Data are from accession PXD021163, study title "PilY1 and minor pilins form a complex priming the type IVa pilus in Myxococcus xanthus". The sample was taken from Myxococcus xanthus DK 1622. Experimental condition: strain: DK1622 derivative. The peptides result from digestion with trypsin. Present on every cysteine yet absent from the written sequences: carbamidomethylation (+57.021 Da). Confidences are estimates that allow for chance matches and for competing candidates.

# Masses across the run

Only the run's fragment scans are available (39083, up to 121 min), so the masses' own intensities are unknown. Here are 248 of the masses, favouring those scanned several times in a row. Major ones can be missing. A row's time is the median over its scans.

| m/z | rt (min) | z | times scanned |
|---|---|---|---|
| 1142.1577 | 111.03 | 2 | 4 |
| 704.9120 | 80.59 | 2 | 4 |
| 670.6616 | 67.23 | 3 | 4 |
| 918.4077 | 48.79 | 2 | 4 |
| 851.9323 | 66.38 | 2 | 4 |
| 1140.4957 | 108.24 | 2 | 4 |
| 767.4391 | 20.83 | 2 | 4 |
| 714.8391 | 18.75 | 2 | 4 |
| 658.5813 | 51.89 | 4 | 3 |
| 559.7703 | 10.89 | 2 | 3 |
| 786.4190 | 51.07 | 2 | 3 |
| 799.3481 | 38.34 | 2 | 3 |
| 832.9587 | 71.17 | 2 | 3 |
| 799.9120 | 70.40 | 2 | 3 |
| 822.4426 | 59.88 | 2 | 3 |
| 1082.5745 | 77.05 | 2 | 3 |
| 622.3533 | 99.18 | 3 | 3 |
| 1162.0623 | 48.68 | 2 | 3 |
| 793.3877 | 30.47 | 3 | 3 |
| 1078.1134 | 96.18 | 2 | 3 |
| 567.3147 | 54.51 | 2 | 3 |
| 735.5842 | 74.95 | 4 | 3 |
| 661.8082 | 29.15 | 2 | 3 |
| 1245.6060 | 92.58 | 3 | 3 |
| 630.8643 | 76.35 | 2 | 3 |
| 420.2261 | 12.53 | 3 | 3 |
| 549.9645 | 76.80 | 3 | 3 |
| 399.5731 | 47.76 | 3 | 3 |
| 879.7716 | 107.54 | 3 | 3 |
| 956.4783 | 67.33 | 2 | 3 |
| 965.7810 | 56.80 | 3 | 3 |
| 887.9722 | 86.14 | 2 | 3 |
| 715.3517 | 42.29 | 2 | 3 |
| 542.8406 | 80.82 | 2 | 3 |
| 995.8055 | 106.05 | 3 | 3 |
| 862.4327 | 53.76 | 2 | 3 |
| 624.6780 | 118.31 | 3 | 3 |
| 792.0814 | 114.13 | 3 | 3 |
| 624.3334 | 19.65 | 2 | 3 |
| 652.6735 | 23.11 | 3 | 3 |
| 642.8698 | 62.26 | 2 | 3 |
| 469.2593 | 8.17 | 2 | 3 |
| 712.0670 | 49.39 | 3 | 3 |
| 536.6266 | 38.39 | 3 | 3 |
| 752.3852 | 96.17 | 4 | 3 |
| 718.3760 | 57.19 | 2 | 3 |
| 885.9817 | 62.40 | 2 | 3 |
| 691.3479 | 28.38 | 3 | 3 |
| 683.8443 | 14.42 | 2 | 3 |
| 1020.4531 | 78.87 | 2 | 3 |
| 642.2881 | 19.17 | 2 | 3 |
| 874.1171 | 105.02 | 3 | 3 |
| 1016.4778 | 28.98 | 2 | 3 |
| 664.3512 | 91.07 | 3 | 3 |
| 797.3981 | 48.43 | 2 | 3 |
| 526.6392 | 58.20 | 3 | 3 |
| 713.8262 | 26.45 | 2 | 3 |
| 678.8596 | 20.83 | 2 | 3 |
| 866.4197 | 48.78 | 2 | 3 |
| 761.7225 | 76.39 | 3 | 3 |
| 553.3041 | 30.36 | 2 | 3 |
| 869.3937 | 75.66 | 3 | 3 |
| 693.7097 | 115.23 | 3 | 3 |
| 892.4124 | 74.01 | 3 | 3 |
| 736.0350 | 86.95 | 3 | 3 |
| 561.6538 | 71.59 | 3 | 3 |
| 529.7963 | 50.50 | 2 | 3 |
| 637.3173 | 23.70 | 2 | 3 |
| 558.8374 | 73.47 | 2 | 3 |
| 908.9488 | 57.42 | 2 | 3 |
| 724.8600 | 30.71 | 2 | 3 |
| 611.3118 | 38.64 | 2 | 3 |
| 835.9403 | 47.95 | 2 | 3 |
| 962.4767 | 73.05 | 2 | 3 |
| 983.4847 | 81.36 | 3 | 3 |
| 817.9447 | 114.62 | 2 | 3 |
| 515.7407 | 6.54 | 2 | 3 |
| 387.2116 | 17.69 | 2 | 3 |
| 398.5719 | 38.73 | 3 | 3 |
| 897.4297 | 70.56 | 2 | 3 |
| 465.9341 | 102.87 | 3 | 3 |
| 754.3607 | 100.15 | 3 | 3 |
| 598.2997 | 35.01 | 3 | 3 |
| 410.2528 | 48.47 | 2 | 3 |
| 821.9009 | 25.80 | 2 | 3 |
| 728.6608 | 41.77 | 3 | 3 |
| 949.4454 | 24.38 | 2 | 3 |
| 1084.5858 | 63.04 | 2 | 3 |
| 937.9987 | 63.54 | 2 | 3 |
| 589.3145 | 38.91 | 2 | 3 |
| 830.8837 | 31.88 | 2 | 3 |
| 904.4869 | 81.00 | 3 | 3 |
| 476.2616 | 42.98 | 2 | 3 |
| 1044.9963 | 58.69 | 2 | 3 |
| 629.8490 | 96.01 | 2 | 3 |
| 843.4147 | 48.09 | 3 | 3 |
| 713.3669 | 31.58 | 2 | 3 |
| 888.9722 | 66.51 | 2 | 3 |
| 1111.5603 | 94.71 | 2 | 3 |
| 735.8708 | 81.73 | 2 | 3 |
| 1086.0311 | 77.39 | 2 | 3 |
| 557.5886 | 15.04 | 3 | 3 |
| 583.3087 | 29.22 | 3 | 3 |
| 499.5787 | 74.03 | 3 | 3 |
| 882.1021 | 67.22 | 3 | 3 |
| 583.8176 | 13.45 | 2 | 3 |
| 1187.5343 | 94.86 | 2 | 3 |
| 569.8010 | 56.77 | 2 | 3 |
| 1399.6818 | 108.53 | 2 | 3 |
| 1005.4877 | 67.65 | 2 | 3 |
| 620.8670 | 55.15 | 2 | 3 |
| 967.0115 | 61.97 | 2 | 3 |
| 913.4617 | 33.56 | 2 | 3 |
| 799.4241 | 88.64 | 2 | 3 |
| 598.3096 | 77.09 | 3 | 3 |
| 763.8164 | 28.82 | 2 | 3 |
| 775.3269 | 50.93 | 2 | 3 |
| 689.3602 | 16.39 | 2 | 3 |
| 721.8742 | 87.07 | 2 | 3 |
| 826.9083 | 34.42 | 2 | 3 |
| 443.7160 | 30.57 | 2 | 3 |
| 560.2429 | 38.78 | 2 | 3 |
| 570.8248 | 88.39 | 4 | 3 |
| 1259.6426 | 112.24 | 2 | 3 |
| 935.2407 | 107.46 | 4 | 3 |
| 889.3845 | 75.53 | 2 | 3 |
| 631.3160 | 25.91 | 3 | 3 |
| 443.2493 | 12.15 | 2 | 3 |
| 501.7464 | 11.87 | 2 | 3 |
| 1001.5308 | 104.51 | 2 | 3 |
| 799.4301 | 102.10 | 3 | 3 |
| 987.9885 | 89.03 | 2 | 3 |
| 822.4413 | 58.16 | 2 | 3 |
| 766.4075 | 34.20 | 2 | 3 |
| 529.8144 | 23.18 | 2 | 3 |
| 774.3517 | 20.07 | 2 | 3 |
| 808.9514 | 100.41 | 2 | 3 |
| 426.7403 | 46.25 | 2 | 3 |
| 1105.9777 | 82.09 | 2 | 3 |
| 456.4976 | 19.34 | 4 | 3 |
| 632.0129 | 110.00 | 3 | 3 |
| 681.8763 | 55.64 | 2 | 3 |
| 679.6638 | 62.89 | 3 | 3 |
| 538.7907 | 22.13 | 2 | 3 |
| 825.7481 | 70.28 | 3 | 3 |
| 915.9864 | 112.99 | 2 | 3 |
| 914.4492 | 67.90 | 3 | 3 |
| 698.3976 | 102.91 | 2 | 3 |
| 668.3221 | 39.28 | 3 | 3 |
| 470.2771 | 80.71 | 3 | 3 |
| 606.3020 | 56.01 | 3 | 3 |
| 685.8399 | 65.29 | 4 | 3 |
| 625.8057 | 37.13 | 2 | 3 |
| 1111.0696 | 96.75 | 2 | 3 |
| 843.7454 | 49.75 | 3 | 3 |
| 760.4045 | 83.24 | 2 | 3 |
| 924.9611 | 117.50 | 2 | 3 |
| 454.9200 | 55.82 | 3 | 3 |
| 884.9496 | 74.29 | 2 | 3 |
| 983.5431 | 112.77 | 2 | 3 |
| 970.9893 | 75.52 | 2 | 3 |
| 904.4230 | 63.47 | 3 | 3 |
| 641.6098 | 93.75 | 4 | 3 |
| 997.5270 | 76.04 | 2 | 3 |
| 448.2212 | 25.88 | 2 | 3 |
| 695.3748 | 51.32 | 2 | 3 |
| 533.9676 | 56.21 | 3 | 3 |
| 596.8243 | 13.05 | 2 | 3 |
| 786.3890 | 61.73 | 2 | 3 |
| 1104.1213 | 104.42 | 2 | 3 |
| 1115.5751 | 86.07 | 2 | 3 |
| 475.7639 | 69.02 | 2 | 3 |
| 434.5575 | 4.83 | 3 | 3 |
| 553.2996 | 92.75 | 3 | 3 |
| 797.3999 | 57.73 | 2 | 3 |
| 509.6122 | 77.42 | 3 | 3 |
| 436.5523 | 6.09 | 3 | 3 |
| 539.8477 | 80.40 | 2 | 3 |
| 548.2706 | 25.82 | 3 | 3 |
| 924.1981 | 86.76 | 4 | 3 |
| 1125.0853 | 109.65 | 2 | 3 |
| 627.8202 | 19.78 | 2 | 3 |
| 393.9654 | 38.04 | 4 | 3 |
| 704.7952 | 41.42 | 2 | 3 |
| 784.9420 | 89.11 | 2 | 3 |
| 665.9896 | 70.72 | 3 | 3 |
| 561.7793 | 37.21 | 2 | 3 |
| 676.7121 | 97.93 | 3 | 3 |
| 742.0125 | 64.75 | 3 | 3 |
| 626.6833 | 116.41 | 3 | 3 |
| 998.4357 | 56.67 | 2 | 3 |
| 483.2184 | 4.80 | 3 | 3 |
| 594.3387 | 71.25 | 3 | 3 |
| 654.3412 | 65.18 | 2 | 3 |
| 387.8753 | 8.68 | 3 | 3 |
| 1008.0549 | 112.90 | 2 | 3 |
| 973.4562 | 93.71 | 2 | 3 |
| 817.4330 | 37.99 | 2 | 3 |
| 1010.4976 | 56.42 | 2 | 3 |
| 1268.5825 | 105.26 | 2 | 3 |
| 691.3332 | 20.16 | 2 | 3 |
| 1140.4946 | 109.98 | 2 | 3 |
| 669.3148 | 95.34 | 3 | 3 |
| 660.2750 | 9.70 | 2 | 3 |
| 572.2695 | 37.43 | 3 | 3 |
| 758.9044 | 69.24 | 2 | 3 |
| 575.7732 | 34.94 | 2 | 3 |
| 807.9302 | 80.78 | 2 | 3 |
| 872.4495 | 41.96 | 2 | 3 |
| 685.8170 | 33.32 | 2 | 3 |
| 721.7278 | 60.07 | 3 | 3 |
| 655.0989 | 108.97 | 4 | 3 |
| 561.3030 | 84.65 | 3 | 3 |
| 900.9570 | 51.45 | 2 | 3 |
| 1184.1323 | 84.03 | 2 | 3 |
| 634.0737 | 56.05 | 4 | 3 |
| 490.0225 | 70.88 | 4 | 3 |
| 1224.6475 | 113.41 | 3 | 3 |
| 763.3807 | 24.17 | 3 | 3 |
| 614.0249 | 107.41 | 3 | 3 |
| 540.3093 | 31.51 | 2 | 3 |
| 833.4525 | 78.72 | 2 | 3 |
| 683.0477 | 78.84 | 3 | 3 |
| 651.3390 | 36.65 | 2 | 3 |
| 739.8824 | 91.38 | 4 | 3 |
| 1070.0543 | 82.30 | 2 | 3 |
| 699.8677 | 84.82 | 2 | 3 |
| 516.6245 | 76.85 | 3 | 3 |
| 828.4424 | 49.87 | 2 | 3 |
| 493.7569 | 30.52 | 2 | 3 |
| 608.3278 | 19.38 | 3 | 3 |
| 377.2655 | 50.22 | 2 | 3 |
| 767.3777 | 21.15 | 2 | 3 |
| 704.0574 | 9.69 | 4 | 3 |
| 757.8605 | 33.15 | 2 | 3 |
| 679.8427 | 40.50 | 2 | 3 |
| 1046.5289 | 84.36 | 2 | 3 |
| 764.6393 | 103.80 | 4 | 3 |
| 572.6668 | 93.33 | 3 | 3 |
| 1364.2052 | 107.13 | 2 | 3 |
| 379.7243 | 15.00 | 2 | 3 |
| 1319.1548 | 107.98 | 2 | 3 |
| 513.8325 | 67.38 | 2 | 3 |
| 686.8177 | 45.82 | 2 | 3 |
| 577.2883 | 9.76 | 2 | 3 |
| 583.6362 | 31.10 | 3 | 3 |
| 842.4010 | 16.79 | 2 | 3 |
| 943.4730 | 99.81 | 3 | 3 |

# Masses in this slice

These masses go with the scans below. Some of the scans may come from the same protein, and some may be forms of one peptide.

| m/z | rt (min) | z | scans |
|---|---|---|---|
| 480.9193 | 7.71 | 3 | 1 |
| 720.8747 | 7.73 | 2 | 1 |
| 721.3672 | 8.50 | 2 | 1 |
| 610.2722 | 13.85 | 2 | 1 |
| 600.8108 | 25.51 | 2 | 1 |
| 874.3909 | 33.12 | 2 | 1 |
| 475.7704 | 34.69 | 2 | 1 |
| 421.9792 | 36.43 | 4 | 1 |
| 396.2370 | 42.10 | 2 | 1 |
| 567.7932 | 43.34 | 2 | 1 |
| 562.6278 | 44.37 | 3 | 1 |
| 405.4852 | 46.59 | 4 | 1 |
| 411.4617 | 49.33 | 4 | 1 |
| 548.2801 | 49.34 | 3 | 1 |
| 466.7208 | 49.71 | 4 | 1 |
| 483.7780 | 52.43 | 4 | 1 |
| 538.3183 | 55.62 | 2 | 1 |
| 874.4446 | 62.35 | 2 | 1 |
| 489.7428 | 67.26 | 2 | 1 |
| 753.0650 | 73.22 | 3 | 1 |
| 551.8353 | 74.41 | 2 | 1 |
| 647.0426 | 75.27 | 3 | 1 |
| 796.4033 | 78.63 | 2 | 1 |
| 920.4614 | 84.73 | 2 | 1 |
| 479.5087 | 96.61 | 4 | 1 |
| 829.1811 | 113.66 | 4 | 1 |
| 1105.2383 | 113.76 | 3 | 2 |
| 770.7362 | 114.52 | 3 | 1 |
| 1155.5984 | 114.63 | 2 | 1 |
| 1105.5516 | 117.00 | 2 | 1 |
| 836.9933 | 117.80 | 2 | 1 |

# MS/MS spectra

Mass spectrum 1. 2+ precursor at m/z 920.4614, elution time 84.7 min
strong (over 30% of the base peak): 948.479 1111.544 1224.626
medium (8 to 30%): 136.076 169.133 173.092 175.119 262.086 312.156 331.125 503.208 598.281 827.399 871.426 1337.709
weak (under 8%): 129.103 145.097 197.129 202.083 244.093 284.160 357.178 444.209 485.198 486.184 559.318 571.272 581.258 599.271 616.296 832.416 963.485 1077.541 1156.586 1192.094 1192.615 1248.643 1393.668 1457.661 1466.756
Explained peaks:
Imm-Y: 136.076
a_2: 145.097
b_2: 173.092
y_1: 175.119
internal SN: 202.083
internal NE: 244.093
internal SNE: 331.125
internal NEL: 357.178
internal SNEL: 444.209
b_5-H2O: 485.198
b_5-NH3: 486.184
b_5: 503.208
b_6-H2O: 598.281
b_6-NH3: 599.271
b_6: 616.296
y_8: 948.479
y_9: 1111.544
y_10: 1224.626
y_11: 1337.709
y_12: 1466.756
Ranked matches:
* TASNELLYPFSLEAER - high

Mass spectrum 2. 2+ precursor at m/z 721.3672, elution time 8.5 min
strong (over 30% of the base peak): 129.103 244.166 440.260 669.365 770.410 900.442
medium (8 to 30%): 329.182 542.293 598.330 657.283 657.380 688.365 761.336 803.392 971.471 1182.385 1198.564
Explained peaks:
y_1-H2O: 129.103
y_2: 244.166
b_3: 329.182
b_6: 542.293
y_8: 688.365
y_9: 803.392
y_10: 900.442
y_11: 971.471
b_14: 1198.564
Ranked matches:
* KAEAAAPN[Deamidated]SGASAAPK - high

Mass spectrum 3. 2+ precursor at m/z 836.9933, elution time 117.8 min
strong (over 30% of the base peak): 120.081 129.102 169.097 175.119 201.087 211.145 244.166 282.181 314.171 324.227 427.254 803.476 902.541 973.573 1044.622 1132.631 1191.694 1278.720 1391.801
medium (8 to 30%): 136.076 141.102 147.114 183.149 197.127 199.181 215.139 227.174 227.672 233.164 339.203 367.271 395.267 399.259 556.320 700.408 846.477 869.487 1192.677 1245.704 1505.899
Explained peaks:
Imm-F: 120.081
Imm-Y: 136.076
a_2: 141.102
b_2: 169.097
y_1: 175.119
internal PL-CO: 183.149
internal VP: 197.127
internal LL-CO: 199.181
internal PL: 211.145
internal LL: 227.174
b_3: 282.181
internal PLL: 324.227
internal AAVP: 339.203
a_4: 367.271
b_4: 395.267
b_7: 700.408
y_7: 803.476
y_8: 902.541
y_9: 973.573
y_10: 1044.622
y_11: 1191.694
y_12: 1278.720
y_13: 1391.801
Ranked matches:
* APLLSFAAVPLYAALR - very high

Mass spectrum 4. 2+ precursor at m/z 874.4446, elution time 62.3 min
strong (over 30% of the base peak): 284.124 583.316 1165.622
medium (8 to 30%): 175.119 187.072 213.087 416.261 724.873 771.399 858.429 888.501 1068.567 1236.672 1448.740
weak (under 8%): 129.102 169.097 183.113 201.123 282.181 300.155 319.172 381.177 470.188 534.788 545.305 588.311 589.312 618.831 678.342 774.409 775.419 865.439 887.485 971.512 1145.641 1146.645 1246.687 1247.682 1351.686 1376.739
Explained peaks:
internal AP: 169.097
y_1: 175.119
internal LS-H2O: 183.113
b_2: 187.072
internal LS: 201.123
internal PD: 213.087
internal AIP: 282.181
internal PDA: 284.124
b_3: 300.155
internal PDAP: 381.177
y_3: 416.261
y_9^2+: 534.788
y_4: 545.305
y_10^2+: 583.316
y_11^2+: 618.831
y_13^2+: 724.873
y_6: 771.399
y_7: 858.429
prec-H2O^2+: 865.439
y_8: 971.512
y_9: 1068.567
y_10: 1165.622
y_11: 1236.672
y_12: 1351.686
y_13: 1448.740
Ranked matches:
* DAIPDAPPLSPEEQIR - very high

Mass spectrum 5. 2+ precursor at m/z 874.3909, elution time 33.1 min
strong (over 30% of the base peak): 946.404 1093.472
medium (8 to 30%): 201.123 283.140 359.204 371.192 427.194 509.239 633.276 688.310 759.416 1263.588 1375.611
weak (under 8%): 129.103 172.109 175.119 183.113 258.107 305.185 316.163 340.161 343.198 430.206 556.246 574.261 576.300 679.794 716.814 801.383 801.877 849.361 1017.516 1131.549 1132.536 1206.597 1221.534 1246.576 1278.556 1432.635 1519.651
Explained peaks:
y_1: 175.119
a_2: 201.123
internal PGQ: 283.140
internal GPGQ: 340.161
y_3: 359.204
internal PGQF: 430.206
b_6-H2O: 509.239
y_5: 633.276
y_12-NH3^2+: 679.794
y_12^2+: 688.310
y_13^2+: 716.814
y_7: 849.361
y_8: 946.404
y_9: 1093.472
y_10: 1221.534
y_11: 1278.556
y_12: 1375.611
y_13: 1432.635
y_14: 1519.651
Ranked matches:
* EVSGPGQFPSECNPSR - very high

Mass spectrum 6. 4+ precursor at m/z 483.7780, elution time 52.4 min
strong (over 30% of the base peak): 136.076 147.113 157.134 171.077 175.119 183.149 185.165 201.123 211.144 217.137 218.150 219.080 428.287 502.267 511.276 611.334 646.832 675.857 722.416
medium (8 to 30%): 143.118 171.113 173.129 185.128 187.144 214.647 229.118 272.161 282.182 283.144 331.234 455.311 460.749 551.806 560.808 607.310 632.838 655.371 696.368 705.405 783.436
Explained peaks:
y_1: 147.113
y_2-NH3: 201.123
y_4^2+: 214.647
y_2: 218.150
internal PLA: 282.182
y_3: 331.234
y_4: 428.287
b_8^2+: 460.749
b_9^2+: 511.276
b_10-H2O^2+: 551.806
b_10^2+: 560.808
b_12^2+: 646.832
b_13^2+: 696.368
b_7: 783.436
Ranked matches:
* LREEIAAHTVDGVLPLAK - very high

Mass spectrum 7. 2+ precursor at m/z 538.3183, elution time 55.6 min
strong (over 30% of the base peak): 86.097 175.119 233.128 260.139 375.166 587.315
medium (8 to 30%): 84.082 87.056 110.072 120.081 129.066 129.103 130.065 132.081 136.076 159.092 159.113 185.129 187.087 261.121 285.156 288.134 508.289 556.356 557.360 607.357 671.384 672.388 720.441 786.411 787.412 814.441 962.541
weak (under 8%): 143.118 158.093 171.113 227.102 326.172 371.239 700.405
Explained peaks:
Imm-L/I: 86.097
Imm-N: 87.056
Imm-Y: 136.076
a_2: 143.118
y_1-NH3: 158.093
b_2: 171.113
y_1: 175.119
b_3: 285.156
y_4: 508.289
y_5: 607.357
y_6: 720.441
y_9: 962.541
Ranked matches:
* LGNALVAYVR - very high

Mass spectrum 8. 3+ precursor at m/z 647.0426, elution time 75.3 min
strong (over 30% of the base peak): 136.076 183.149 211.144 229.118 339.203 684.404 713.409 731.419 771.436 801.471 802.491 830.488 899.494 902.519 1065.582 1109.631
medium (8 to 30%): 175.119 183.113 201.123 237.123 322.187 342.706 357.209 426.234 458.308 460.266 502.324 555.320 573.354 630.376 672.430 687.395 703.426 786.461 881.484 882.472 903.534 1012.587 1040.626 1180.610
Explained peaks:
y_1: 175.119
internal TV-H2O: 183.113
internal PL-CO: 183.149
internal TV: 201.123
internal PL: 211.144
internal PLQ: 339.203
y_6^2+: 342.706
b_7-H2O^2+: 357.209
internal PLQS: 426.234
y_4: 458.308
b_4: 460.266
y_10^2+: 555.320
b_5: 573.354
b_6: 630.376
y_6: 684.404
a_7: 703.426
b_7-H2O: 713.409
b_7: 731.419
y_7: 771.436
a_8: 802.491
b_8: 830.488
y_8-H2O: 881.484
y_8-NH3: 882.472
y_8: 899.494
y_9: 1012.587
b_10: 1040.626
y_10: 1109.631
Ranked matches:
* RFVGLGTVPLQSPELAVR - very high
Likely also present: IDYTEAVEILK/2 at m/z 647.35, with b_2 229.118, y_4 502.324, y_6 672.430, y_7 801.471, y_8 902.519, y_9 1065.582, y_10 1180.610

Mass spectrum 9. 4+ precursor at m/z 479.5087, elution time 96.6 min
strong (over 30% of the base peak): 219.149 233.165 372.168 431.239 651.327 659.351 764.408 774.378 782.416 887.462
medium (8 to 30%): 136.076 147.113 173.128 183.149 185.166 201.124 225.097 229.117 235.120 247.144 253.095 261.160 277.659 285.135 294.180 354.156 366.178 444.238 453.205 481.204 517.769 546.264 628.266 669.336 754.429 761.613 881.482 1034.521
Explained peaks:
y_1: 147.113
internal LS-CO: 173.128
internal LS: 201.124
internal VF-CO: 219.149
internal SH: 225.097
internal LD: 229.117
internal FL-CO: 233.165
internal HP: 235.120
internal VF: 247.144
internal DH: 253.095
internal FL: 261.160
internal HF: 285.135
y_2: 294.180
b_3-H2O: 354.156
internal LDH: 366.178
b_3: 372.168
y_3: 431.239
y_7^2+: 444.238
internal DLDH: 481.204
y_8^2+: 517.769
y_4: 546.264
b_6-H2O: 651.327
y_5: 659.351
b_6: 669.336
a_7: 754.429
b_7-H2O: 764.408
y_6: 774.378
b_7: 782.416
b_8: 881.482
y_7: 887.462
y_8: 1034.521
Ranked matches:
* FSHPLSLVFLDLDHFK - very high

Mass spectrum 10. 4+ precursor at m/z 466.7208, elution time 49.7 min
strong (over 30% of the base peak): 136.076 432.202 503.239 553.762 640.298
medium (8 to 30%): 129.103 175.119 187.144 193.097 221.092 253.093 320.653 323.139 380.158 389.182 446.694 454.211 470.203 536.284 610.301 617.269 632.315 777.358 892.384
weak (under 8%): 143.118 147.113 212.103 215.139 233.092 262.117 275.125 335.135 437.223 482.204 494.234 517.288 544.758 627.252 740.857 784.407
Explained peaks:
Imm-Y: 136.076
y_1: 175.119
internal IT-CO: 187.144
a_2: 193.097
internal IT: 215.139
b_2: 221.092
internal DH: 253.093
internal GGF: 262.117
internal HH: 275.125
y_5^2+: 320.653
internal GYGG: 335.135
y_6^2+: 389.182
y_3: 432.202
y_7^2+: 446.694
y_4: 503.239
y_9-H2O^2+: 544.758
y_9^2+: 553.762
y_10^2+: 610.301
b_6-H2O: 627.252
y_5: 640.298
y_13^2+: 740.857
y_6: 777.358
y_7: 892.384
Ranked matches:
* YGYGGFITLDHHAPCR - very high

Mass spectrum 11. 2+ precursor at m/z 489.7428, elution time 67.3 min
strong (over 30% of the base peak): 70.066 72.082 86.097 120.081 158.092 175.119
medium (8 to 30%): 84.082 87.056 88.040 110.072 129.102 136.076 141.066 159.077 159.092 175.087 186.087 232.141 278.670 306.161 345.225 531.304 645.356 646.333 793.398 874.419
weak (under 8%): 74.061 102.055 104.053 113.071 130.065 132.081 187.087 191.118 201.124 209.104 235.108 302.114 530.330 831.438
Explained peaks:
Imm-L/I: 86.097
a_1: 87.056
Imm-D: 88.040
Imm-F: 120.081
a_2: 158.092
Imm-W: 159.092
y_1: 175.119
b_2: 186.087
y_2: 232.141
internal DW: 302.114
y_3: 345.225
y_4: 531.304
y_5: 646.333
y_6: 793.398
Ranked matches:
* NAFDWLGR - very high

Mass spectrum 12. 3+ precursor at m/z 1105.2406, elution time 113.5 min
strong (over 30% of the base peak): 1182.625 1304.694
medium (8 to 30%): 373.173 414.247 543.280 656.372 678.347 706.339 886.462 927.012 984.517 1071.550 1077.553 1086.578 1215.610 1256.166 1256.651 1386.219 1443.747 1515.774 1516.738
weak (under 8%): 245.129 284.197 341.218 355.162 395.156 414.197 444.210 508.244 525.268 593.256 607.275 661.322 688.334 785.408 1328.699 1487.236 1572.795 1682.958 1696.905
Explained peaks:
internal PF: 245.129
b_3: 284.197
b_4: 341.218
internal LGSD: 373.173
y_4: 414.247
b_6-H2O: 525.268
b_6: 543.280
y_6: 656.372
a_7: 678.347
b_7-H2O: 688.334
b_7: 706.339
y_7: 785.408
y_8: 886.462
y_17^2+: 927.012
y_18^2+: 984.517
y_20^2+: 1077.553
y_10: 1086.578
y_22^2+: 1182.625
y_11: 1215.610
y_23^2+: 1256.166
b_24-NH3^2+: 1256.651
y_24^2+: 1304.694
y_12: 1328.699
b_26^2+: 1386.219
y_26^2+: 1443.747
y_27^2+: 1487.236
y_28^2+: 1515.774
y_16: 1696.905
Ranked matches:
* VALGSDYPFPLGEDRPGTLIESLTELEPAAR - very high

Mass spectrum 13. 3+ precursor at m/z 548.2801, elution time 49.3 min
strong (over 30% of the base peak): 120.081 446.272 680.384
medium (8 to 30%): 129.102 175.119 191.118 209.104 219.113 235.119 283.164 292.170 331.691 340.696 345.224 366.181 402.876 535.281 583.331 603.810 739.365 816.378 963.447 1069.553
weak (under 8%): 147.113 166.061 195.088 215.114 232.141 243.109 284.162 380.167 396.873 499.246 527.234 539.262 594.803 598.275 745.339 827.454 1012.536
Explained peaks:
Imm-F: 120.081
y_1: 175.119
a_2: 191.118
internal HG: 195.088
internal AH: 209.104
y_2-NH3: 215.114
b_2: 219.113
y_2: 232.141
internal PH: 235.119
internal GGGA: 243.109
y_5-H2O^2+: 283.164
y_5^2+: 292.170
y_6-H2O^2+: 331.691
y_6^2+: 340.696
y_3: 345.224
b_3: 366.181
y_4: 446.272
y_11^2+: 535.281
y_5: 583.331
y_12-H2O^2+: 594.803
y_12^2+: 603.810
y_6: 680.384
b_8: 745.339
b_9: 816.378
y_7: 827.454
b_10: 963.447
y_10: 1012.536
y_11: 1069.553
Ranked matches:
* FAFAHGGGAFPHTLGR - very high

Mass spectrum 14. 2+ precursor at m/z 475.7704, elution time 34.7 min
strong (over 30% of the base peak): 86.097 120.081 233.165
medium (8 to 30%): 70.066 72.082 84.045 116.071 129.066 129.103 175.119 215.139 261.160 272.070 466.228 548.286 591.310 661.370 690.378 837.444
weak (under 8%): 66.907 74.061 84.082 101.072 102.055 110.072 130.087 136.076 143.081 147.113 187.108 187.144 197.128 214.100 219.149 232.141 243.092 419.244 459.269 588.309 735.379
Explained peaks:
Imm-V: 72.082
Imm-T: 74.061
Imm-E-H2O: 84.045
Imm-L/I: 86.097
Imm-E: 102.055
Imm-F: 120.081
y_1: 175.119
internal VS: 187.108
a_2: 233.165
b_2: 261.160
y_5: 591.310
y_6: 690.378
y_7: 837.444
Ranked matches:
* IFVSETVR - very high

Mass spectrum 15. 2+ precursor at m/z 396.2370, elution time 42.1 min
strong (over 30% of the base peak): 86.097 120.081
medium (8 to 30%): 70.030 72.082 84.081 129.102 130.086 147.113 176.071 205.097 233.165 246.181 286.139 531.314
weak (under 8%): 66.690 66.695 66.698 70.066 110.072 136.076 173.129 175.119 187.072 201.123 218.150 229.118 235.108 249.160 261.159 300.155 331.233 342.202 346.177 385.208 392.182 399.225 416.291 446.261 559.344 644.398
Explained peaks:
Imm-V: 72.082
Imm-K-NH3: 84.081
Imm-L/I: 86.097
Imm-F: 120.081
y_1-H2O: 129.102
y_1-NH3: 130.086
y_1: 147.113
internal DA: 187.072
internal LD-CO: 201.123
internal LD: 229.118
a_2: 233.165
y_2: 246.181
b_2: 261.159
internal DAV: 286.139
internal LDA: 300.155
internal DAVV: 385.208
internal LDAV: 399.225
y_4: 416.291
y_5: 531.314
y_6: 644.398
Ranked matches:
* FLDAVVK - very high

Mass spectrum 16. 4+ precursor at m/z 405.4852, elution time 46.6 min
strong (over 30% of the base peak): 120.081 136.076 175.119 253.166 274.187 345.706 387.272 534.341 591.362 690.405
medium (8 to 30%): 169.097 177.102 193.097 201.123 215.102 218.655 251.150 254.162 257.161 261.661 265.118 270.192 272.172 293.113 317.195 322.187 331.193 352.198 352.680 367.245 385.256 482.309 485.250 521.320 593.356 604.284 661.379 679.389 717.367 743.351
Explained peaks:
y_1: 175.119
b_2: 215.102
y_2-H2O: 254.162
y_4^2+: 261.661
y_2: 272.172
internal AHL: 322.187
y_6^2+: 345.706
internal IHT: 352.198
y_3: 385.256
y_5: 593.356
y_6: 690.405
Ranked matches:
* VDIHTHLLPAHLPR - very high
Likely also present: LRPPGTGFIVR/3 at m/z 404.91, with b_2 270.192, y_2 274.187, b_3 367.245, y_3 387.272, b_5 521.320, y_4 534.341, y_5 591.362, b_7 679.389

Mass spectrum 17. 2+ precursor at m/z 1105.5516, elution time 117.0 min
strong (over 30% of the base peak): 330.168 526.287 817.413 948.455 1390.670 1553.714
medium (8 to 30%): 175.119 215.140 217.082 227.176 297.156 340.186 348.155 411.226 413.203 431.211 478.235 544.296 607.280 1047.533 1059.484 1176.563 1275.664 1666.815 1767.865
Explained peaks:
internal IT: 215.140
b_2: 217.082
internal LI: 227.176
b_3: 330.168
internal PLE: 340.186
internal PLEA: 411.226
y_4: 478.235
b_5-H2O: 526.287
b_5: 544.296
y_5: 607.280
y_7: 817.413
y_8: 948.455
y_9: 1047.533
y_10: 1176.563
y_12: 1390.670
y_13: 1553.714
y_14: 1666.815
y_15: 1767.865
Ranked matches:
* TDLITLYDVEVMPLEAMEK - very high

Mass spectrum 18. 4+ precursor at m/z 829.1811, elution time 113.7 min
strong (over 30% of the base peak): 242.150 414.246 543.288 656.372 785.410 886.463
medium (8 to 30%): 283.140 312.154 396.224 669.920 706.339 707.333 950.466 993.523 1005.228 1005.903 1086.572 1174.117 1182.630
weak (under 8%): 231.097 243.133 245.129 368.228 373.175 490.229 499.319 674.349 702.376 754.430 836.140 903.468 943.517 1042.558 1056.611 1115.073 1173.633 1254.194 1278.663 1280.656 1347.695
Same neutral mass as scan 12, at another charge and at about the same time. Shared peaks include that scan's b_6, b_7, y_4, y_6, y_7, y_8, y_10 and y_22^2+.
Explained peaks:
internal TE: 231.097
internal ALG: 242.150
internal IE: 243.133
internal PF: 245.129
internal LGSD: 373.175
y_4: 414.246
b_6: 543.288
y_6: 656.372
b_7: 706.339
y_7: 785.410
y_8: 886.463
b_9: 950.466
y_10: 1086.572
y_22-H2O^2+: 1173.633
y_22-NH3^2+: 1174.117
y_22^2+: 1182.630
Ranked matches:
* VALGSDYPFPLGEDRPGTLIESLTELEPAAR - high

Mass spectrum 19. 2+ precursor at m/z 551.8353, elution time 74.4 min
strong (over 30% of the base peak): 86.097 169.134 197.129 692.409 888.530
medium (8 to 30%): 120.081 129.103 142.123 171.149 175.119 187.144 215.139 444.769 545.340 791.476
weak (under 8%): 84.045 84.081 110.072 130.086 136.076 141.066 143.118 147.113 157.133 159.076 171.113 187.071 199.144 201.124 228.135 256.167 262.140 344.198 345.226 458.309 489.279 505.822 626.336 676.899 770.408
Explained peaks:
Imm-L/I: 86.097
Imm-F: 120.081
internal VA-CO: 143.118
internal VA: 171.113
y_1: 175.119
a_2: 187.144
b_2-H2O: 197.129
internal SL: 201.124
b_2: 215.139
internal PVF: 344.198
y_3: 345.226
y_8^2+: 444.769
y_4: 458.309
y_5: 545.340
y_6: 692.409
y_7: 791.476
y_8: 888.530
Ranked matches:
* ITPVFSLVAR - very high

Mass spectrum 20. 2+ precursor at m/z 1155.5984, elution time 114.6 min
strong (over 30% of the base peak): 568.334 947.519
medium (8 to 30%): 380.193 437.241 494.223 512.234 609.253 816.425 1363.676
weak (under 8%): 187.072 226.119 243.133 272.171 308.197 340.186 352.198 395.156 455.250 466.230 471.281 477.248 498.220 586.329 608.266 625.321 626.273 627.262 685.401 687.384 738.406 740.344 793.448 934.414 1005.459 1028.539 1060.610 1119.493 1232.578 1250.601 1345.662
Explained peaks:
internal GE: 187.072
b_2: 226.119
y_2-H2O: 243.133
internal PPL: 308.197
internal PLE: 340.186
internal PGPQ: 380.193
b_4-NH3: 395.156
internal PPLE: 437.241
y_4: 471.281
internal PGPQP: 477.248
b_5-NH3: 494.223
internal PGEVD: 498.220
internal PDIAD: 512.234
y_5: 568.334
b_6-H2O: 608.266
b_6-NH3: 609.253
internal PDIADI: 625.321
b_6: 626.273
y_7: 793.448
b_9-NH3: 934.414
y_9: 947.519
b_10-NH3: 1005.459
y_10: 1060.610
b_11-H2O: 1119.493
b_12-H2O: 1232.578
b_12: 1250.601
b_13-H2O: 1345.662
b_13: 1363.676
Ranked matches:
* QPGEVDPDIADIIPGPQPPLEI - high

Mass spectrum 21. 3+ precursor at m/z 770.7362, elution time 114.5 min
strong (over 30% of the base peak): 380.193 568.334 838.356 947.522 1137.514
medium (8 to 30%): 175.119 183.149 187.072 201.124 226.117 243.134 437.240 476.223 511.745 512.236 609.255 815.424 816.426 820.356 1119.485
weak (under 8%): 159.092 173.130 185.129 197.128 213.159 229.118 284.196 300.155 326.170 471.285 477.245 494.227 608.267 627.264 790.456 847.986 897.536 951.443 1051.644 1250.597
Same neutral mass as scan 20, at another charge and at about the same time. Recurring here: that scan's b_2, b_12, y_4, y_5 and y_9.
Explained peaks:
internal IA: 185.129
internal GE: 187.072
internal EV-CO: 201.124
b_2: 226.117
internal EV: 229.118
y_2-H2O: 243.134
internal DIA: 300.155
internal PDI: 326.170
internal PGPQ: 380.193
internal PPLE: 437.240
y_4: 471.285
internal PGPQP: 477.245
b_5-NH3: 494.227
internal PDIAD: 512.236
y_5: 568.334
b_6-H2O: 608.267
b_6-NH3: 609.255
b_8-H2O: 820.356
b_8: 838.356
y_9: 947.522
b_9: 951.443
b_11-H2O: 1119.485
b_11: 1137.514
b_12: 1250.597
Ranked matches:
* QPGEVDPDIADIIPGPQPPLEI - high

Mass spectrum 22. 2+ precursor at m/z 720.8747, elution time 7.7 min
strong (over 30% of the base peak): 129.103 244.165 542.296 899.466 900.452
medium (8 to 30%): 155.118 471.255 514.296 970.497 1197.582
Compared with scan 2, this peptide measures about 0.99 Da lighter. Recurring here: that scan's b_6 and y_2. Shifted by that mass: that scan's b_14 to 1197.582, y_10 to 899.466, y_11 to 970.497.
Explained peaks:
y_1-H2O: 129.103
y_2: 244.165
b_5: 471.255
a_6: 514.296
b_6: 542.296
y_10: 899.466
y_11: 970.497
b_14: 1197.582
Ranked matches:
* KAEAAAPNSGASAAPK - low

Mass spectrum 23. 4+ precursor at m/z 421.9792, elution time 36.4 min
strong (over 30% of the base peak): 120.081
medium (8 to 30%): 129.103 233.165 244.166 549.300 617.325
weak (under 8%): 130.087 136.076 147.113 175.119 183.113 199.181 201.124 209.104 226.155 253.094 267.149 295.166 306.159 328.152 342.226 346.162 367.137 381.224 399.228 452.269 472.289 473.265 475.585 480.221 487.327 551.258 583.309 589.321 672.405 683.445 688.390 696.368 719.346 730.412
Explained peaks:
Imm-F: 120.081
y_1-H2O: 129.103
y_1-NH3: 130.087
y_1: 147.113
internal HA: 209.104
y_2-H2O: 226.155
a_2: 233.165
y_2: 244.166
internal DH: 253.094
y_5^2+: 295.166
internal HAH: 346.162
internal NDH: 367.137
y_3: 381.224
y_11^3+: 399.228
y_9^2+: 473.265
y_13^3+: 475.585
internal LNDH: 480.221
y_5: 589.321
b_11^2+: 617.325
y_6: 688.390
Ranked matches:
* FLNDHLASVVHAHPK - very high

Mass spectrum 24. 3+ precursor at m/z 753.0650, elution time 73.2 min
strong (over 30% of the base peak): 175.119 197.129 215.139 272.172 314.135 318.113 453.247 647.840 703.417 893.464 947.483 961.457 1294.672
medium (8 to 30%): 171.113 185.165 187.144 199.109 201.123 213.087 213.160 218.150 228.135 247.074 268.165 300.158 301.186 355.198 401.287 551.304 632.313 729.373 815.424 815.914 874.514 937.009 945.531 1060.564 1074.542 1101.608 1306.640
Explained peaks:
internal VA: 171.113
y_1: 175.119
a_2: 187.144
b_2-H2O: 197.129
internal PD: 213.087
b_2: 215.139
internal GVA: 228.135
b_3-H2O: 268.165
internal ALD: 300.158
b_4-H2O: 355.198
y_3: 401.287
y_12^2+: 647.840
y_13^2+: 729.373
y_15^2+: 815.424
y_8: 874.514
y_17^2+: 893.464
y_9: 945.531
b_11: 1060.564
y_12: 1294.672
Ranked matches:
* LTASVGVATYPDHASSALDLIR - high

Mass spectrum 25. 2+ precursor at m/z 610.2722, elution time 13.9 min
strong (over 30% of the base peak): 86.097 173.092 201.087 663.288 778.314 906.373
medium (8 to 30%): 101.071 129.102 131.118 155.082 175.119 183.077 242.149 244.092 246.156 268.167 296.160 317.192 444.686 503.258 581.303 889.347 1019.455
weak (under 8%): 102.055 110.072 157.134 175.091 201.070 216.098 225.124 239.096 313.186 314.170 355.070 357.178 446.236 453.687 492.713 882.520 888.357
Explained peaks:
Imm-L/I: 86.097
Imm-Q: 101.071
a_1: 102.055
a_2: 173.092
y_1: 175.119
b_2-H2O: 183.077
b_2: 201.087
internal QD-CO: 216.098
internal LQ: 242.149
internal QD: 244.092
y_2: 246.156
b_3-H2O: 296.160
internal ALQ: 313.186
b_3: 314.170
y_3: 317.192
internal LQD: 357.178
y_8-H2O^2+: 444.686
y_4: 446.236
y_8^2+: 453.687
y_5: 503.258
y_6: 663.288
y_7: 778.314
y_8-H2O: 888.357
y_8-NH3: 889.347
y_8: 906.373
y_9: 1019.455
Ranked matches:
* EALQDCGEAAR - very high

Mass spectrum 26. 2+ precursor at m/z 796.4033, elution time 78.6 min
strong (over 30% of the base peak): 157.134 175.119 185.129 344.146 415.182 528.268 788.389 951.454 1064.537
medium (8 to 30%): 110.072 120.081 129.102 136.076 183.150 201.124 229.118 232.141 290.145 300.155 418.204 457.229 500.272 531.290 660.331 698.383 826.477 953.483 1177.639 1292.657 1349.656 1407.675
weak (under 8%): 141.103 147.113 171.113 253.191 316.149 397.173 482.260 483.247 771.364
Explained peaks:
Imm-Y: 136.076
a_2: 157.134
y_1: 175.119
b_2: 185.129
internal ID-CO: 201.124
internal ID: 229.118
y_2: 290.145
b_3: 300.155
internal IDD: 344.146
b_4-H2O: 397.173
b_4: 415.182
y_3: 418.204
internal IDDI: 457.229
a_5: 500.272
b_5: 528.268
y_4: 531.290
y_5: 660.331
y_6-NH3: 771.364
y_6: 788.389
y_7: 951.454
y_8: 1064.537
y_10: 1292.657
y_11: 1407.675
Ranked matches:
* AIDDIIYQEIQDR - very high

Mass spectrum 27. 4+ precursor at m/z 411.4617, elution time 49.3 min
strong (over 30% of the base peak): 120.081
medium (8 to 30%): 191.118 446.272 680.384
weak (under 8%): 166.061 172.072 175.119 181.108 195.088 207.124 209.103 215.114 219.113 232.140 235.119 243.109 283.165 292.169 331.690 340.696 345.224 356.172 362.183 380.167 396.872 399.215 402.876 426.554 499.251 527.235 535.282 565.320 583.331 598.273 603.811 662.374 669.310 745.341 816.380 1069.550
Same neutral mass as scan 13, at another charge and at about the same time. Shared peaks include that scan's y_4, y_5, y_5^2+, y_6, y_6^2+, y_11, y_11^2+ and y_12^2+.
Explained peaks:
Imm-F: 120.081
internal GGG: 172.072
y_1: 175.119
internal AH-CO: 181.108
a_2: 191.118
internal HG: 195.088
internal PH-CO: 207.124
internal AH: 209.103
y_2-NH3: 215.114
b_2: 219.113
y_2: 232.140
internal PH: 235.119
internal GGGA: 243.109
y_5-H2O^2+: 283.165
y_5^2+: 292.169
y_6-H2O^2+: 331.690
y_6^2+: 340.696
y_3: 345.224
internal FAH: 356.172
y_12^3+: 402.876
y_13^3+: 426.554
y_4: 446.272
y_15^3+: 499.251
y_11^2+: 535.282
y_5-H2O: 565.320
y_5: 583.331
y_12^2+: 603.811
y_6-H2O: 662.374
y_6: 680.384
b_8: 745.341
b_9: 816.380
y_11: 1069.550
Ranked matches:
* FAFAHGGGAFPHTLGR - very high

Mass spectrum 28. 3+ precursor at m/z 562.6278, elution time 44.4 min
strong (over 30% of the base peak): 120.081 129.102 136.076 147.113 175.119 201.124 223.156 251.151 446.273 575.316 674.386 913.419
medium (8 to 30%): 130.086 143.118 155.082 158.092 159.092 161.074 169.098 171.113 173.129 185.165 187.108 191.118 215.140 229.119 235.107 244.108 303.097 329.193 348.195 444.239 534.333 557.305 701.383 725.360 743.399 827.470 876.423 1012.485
Explained peaks:
y_1-NH3: 158.092
a_2: 161.074
y_1: 175.119
b_4: 444.239
y_4: 446.273
y_5-H2O: 557.305
y_5: 575.316
y_6: 674.386
b_9: 913.419
b_10: 1012.485
Ranked matches:
* GMVRPGAEDVVETAVR - high

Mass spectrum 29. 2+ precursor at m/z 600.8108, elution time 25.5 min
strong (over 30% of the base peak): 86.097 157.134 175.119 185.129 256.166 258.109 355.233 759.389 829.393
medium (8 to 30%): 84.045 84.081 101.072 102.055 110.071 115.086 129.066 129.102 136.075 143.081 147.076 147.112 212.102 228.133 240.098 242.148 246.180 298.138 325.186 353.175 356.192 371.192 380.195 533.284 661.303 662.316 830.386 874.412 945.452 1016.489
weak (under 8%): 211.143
Explained peaks:
Imm-E-H2O: 84.045
Imm-K-NH3: 84.081
Imm-L/I: 86.097
Imm-E: 102.055
internal AA-CO: 115.086
y_1-H2O: 129.102
internal AA: 143.081
y_1: 147.112
a_2: 157.134
b_2: 185.129
y_2: 246.180
b_3: 256.166
internal AAD: 258.109
internal PEA: 298.138
y_7-H2O^2+: 371.192
y_7^2+: 380.195
y_5: 533.284
y_7: 759.389
y_8: 874.412
y_9: 945.452
y_10: 1016.489
Ranked matches:
* ALAADPEASEVK - very high

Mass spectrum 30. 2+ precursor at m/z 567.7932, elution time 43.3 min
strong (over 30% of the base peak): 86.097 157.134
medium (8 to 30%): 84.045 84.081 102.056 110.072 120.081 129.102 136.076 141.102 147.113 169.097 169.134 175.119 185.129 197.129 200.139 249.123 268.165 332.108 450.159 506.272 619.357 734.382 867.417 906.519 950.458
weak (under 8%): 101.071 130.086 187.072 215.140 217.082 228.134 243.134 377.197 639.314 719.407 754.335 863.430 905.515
Explained peaks:
Imm-E-H2O: 84.045
Imm-L/I: 86.097
Imm-E: 102.056
Imm-Y: 136.076
a_2: 157.134
y_1: 175.119
b_2: 185.129
internal SE: 217.082
internal SED: 332.108
y_4: 506.272
y_5: 619.357
y_6: 734.382
y_7: 863.430
y_8: 950.458
Ranked matches:
* ALSEDLPYAR - very high

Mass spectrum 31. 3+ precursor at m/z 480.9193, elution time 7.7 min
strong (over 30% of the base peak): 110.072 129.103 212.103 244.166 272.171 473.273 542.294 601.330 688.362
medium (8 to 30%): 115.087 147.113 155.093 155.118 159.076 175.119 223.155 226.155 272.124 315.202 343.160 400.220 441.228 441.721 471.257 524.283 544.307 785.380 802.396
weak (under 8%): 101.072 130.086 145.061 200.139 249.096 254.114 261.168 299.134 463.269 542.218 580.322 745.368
Against scan 2, this peptide measures about 0.98 Da lighter. Shared peaks include that scan's b_6, y_2 and y_8.
Explained peaks:
y_1-H2O: 129.103
y_1-NH3: 130.086
internal SG: 145.061
y_1: 147.113
internal AS: 159.076
b_2: 200.139
internal PN: 212.103
y_2-H2O: 226.155
y_2: 244.166
internal AEA-H2O: 254.114
internal AEA: 272.124
internal PNS: 299.134
y_3: 315.202
internal AEAA: 343.160
b_4: 400.220
y_10-H2O^2+: 441.228
y_10-NH3^2+: 441.721
b_5: 471.257
y_5: 473.273
b_6-H2O: 524.283
b_6: 542.294
y_6: 544.307
y_7: 601.330
y_8: 688.362
y_9-NH3: 785.380
Ranked matches:
* KAEAAAPNSGASAAPK - very high

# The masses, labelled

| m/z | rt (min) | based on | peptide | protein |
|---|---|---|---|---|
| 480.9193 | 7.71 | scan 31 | KAEAAAPNSGASAAPK | Uncharacterized protein (Q1D6Y9) |
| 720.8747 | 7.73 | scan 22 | KAEAAAPNSGASAAPK (uncertain) | Uncharacterized protein (Q1D6Y9), if the peptide is right |
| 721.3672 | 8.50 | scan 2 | KAEAAAPN[Deamidated]SGASAAPK | Uncharacterized protein (Q1D6Y9) |
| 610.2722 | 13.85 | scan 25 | EALQDCGEAAR | Uncharacterized protein (Q1DE56) |
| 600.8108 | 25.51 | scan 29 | ALAADPEASEVK | Uncharacterized protein (Q1DE56) |
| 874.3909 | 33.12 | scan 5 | EVSGPGQFPSECNPSR | Uncharacterized protein (Q1DE56) |
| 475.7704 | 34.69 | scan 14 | IFVSETVR | Cytochrome P450 family protein (Q1D5F0) |
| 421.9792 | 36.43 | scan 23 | FLNDHLASVVHAHPK | 2-amino-3-carboxymuconate-6-semialdehyde decarboxylase (Q1DDU4) |
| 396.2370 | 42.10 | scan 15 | FLDAVVK | Cytochrome P450 family protein (Q1D5F0) |
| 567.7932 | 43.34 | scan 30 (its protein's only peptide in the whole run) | ALSEDLPYAR | Phospholipase C/D domain-containing protein (Q1D2K5) (rests on one peptide) |
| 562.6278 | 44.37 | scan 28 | GMVRPGAEDVVETAVR | Uncharacterized protein (Q1DE56) |
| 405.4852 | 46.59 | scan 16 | VDIHTHLLPAHLPR | 2-amino-3-carboxymuconate-6-semialdehyde decarboxylase (Q1DDU4) |
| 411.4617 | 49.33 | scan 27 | FAFAHGGGAFPHTLGR | 2-amino-3-carboxymuconate-6-semialdehyde decarboxylase (Q1DDU4) |
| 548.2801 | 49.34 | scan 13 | FAFAHGGGAFPHTLGR | 2-amino-3-carboxymuconate-6-semialdehyde decarboxylase (Q1DDU4) |
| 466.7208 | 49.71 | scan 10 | YGYGGFITLDHHAPCR | 2-amino-3-carboxymuconate-6-semialdehyde decarboxylase (Q1DDU4) |
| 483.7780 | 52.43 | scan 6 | LREEIAAHTVDGVLPLAK | Cytochrome P450 family protein (Q1D5F0) |
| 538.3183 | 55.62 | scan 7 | LGNALVAYVR | Uncharacterized protein (Q1DE56) |
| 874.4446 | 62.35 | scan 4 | DAIPDAPPLSPEEQIR | Uncharacterized protein (Q1D6Y9) |
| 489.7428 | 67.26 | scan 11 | NAFDWLGR | 2-amino-3-carboxymuconate-6-semialdehyde decarboxylase (Q1DDU4) |
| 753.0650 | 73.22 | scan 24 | LTASVGVATYPDHASSALDLIR | diguanylate cyclase (Q1D911) |
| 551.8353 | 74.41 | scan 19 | ITPVFSLVAR | Cytochrome P450 family protein (Q1D5F0) |
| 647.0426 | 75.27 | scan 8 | RFVGLGTVPLQSPELAVR | 2-amino-3-carboxymuconate-6-semialdehyde decarboxylase (Q1DDU4) |
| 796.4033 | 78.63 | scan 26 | AIDDIIYQEIQDR | Cytochrome P450 family protein (Q1D5F0) |
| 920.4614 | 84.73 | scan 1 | TASNELLYPFSLEAER | Uncharacterized protein (Q1D6Y9) |
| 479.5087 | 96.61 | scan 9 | FSHPLSLVFLDLDHFK | diguanylate cyclase (Q1D911) |
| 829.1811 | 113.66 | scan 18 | VALGSDYPFPLGEDRPGTLIESLTELEPAAR | 2-amino-3-carboxymuconate-6-semialdehyde decarboxylase (Q1DDU4) |
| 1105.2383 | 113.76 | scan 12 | VALGSDYPFPLGEDRPGTLIESLTELEPAAR | 2-amino-3-carboxymuconate-6-semialdehyde decarboxylase (Q1DDU4) |
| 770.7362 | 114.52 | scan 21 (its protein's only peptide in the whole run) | QPGEVDPDIADIIPGPQPPLEI | Uncharacterized protein (Q1DBV3) (rests on one peptide) |
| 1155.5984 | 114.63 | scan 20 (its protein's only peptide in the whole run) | QPGEVDPDIADIIPGPQPPLEI | Uncharacterized protein (Q1DBV3) (rests on one peptide) |
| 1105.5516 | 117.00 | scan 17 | TDLITLYDVEVMPLEAMEK | Uncharacterized protein (Q1D6Y9) |
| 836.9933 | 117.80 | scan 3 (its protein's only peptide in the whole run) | APLLSFAAVPLYAALR | Membrane protein (Q1DDJ0) (rests on one peptide) |

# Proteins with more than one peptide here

- Scans 1, 2, 4, 17 and 31: 4 peptides of Uncharacterized protein (MXAN_3387, Q1D6Y9). These scans cover residues 49-64, 98-113, 134-149 and 169-187 of its 236 residues. Scan 22 may belong here too.
- Scans 5, 7, 25, 28 and 29: 5 peptides of Uncharacterized protein (MXAN_0804, Q1DE56). These scans cover residues 88-99, 218-227, 394-420 and 583-598 of its 630 residues.
- Scans 6, 14, 15, 19 and 26: 5 peptides of Cytochrome P450 family protein (MXAN_3943, Q1D5F0). These scans cover residues 245-257, 324-341, 347-353, 358-367 and 443-450 of its 487 residues.
- Scans 8, 10, 11, 12, 13, 16, 18, 23 and 27: 7 peptides of 2-amino-3-carboxymuconate-6-semialdehyde decarboxylase (MXAN_0918, Q1DDU4). These scans cover residues 3-16, 21-36, 96-128, 221-236, 287-317 and 324-331 of its 338 residues.
- Scans 9 and 24: 2 peptides of diguanylate cyclase (MXAN_2643, Q1D911). These scans cover residues 212-227 and 306-327 of its 364 residues.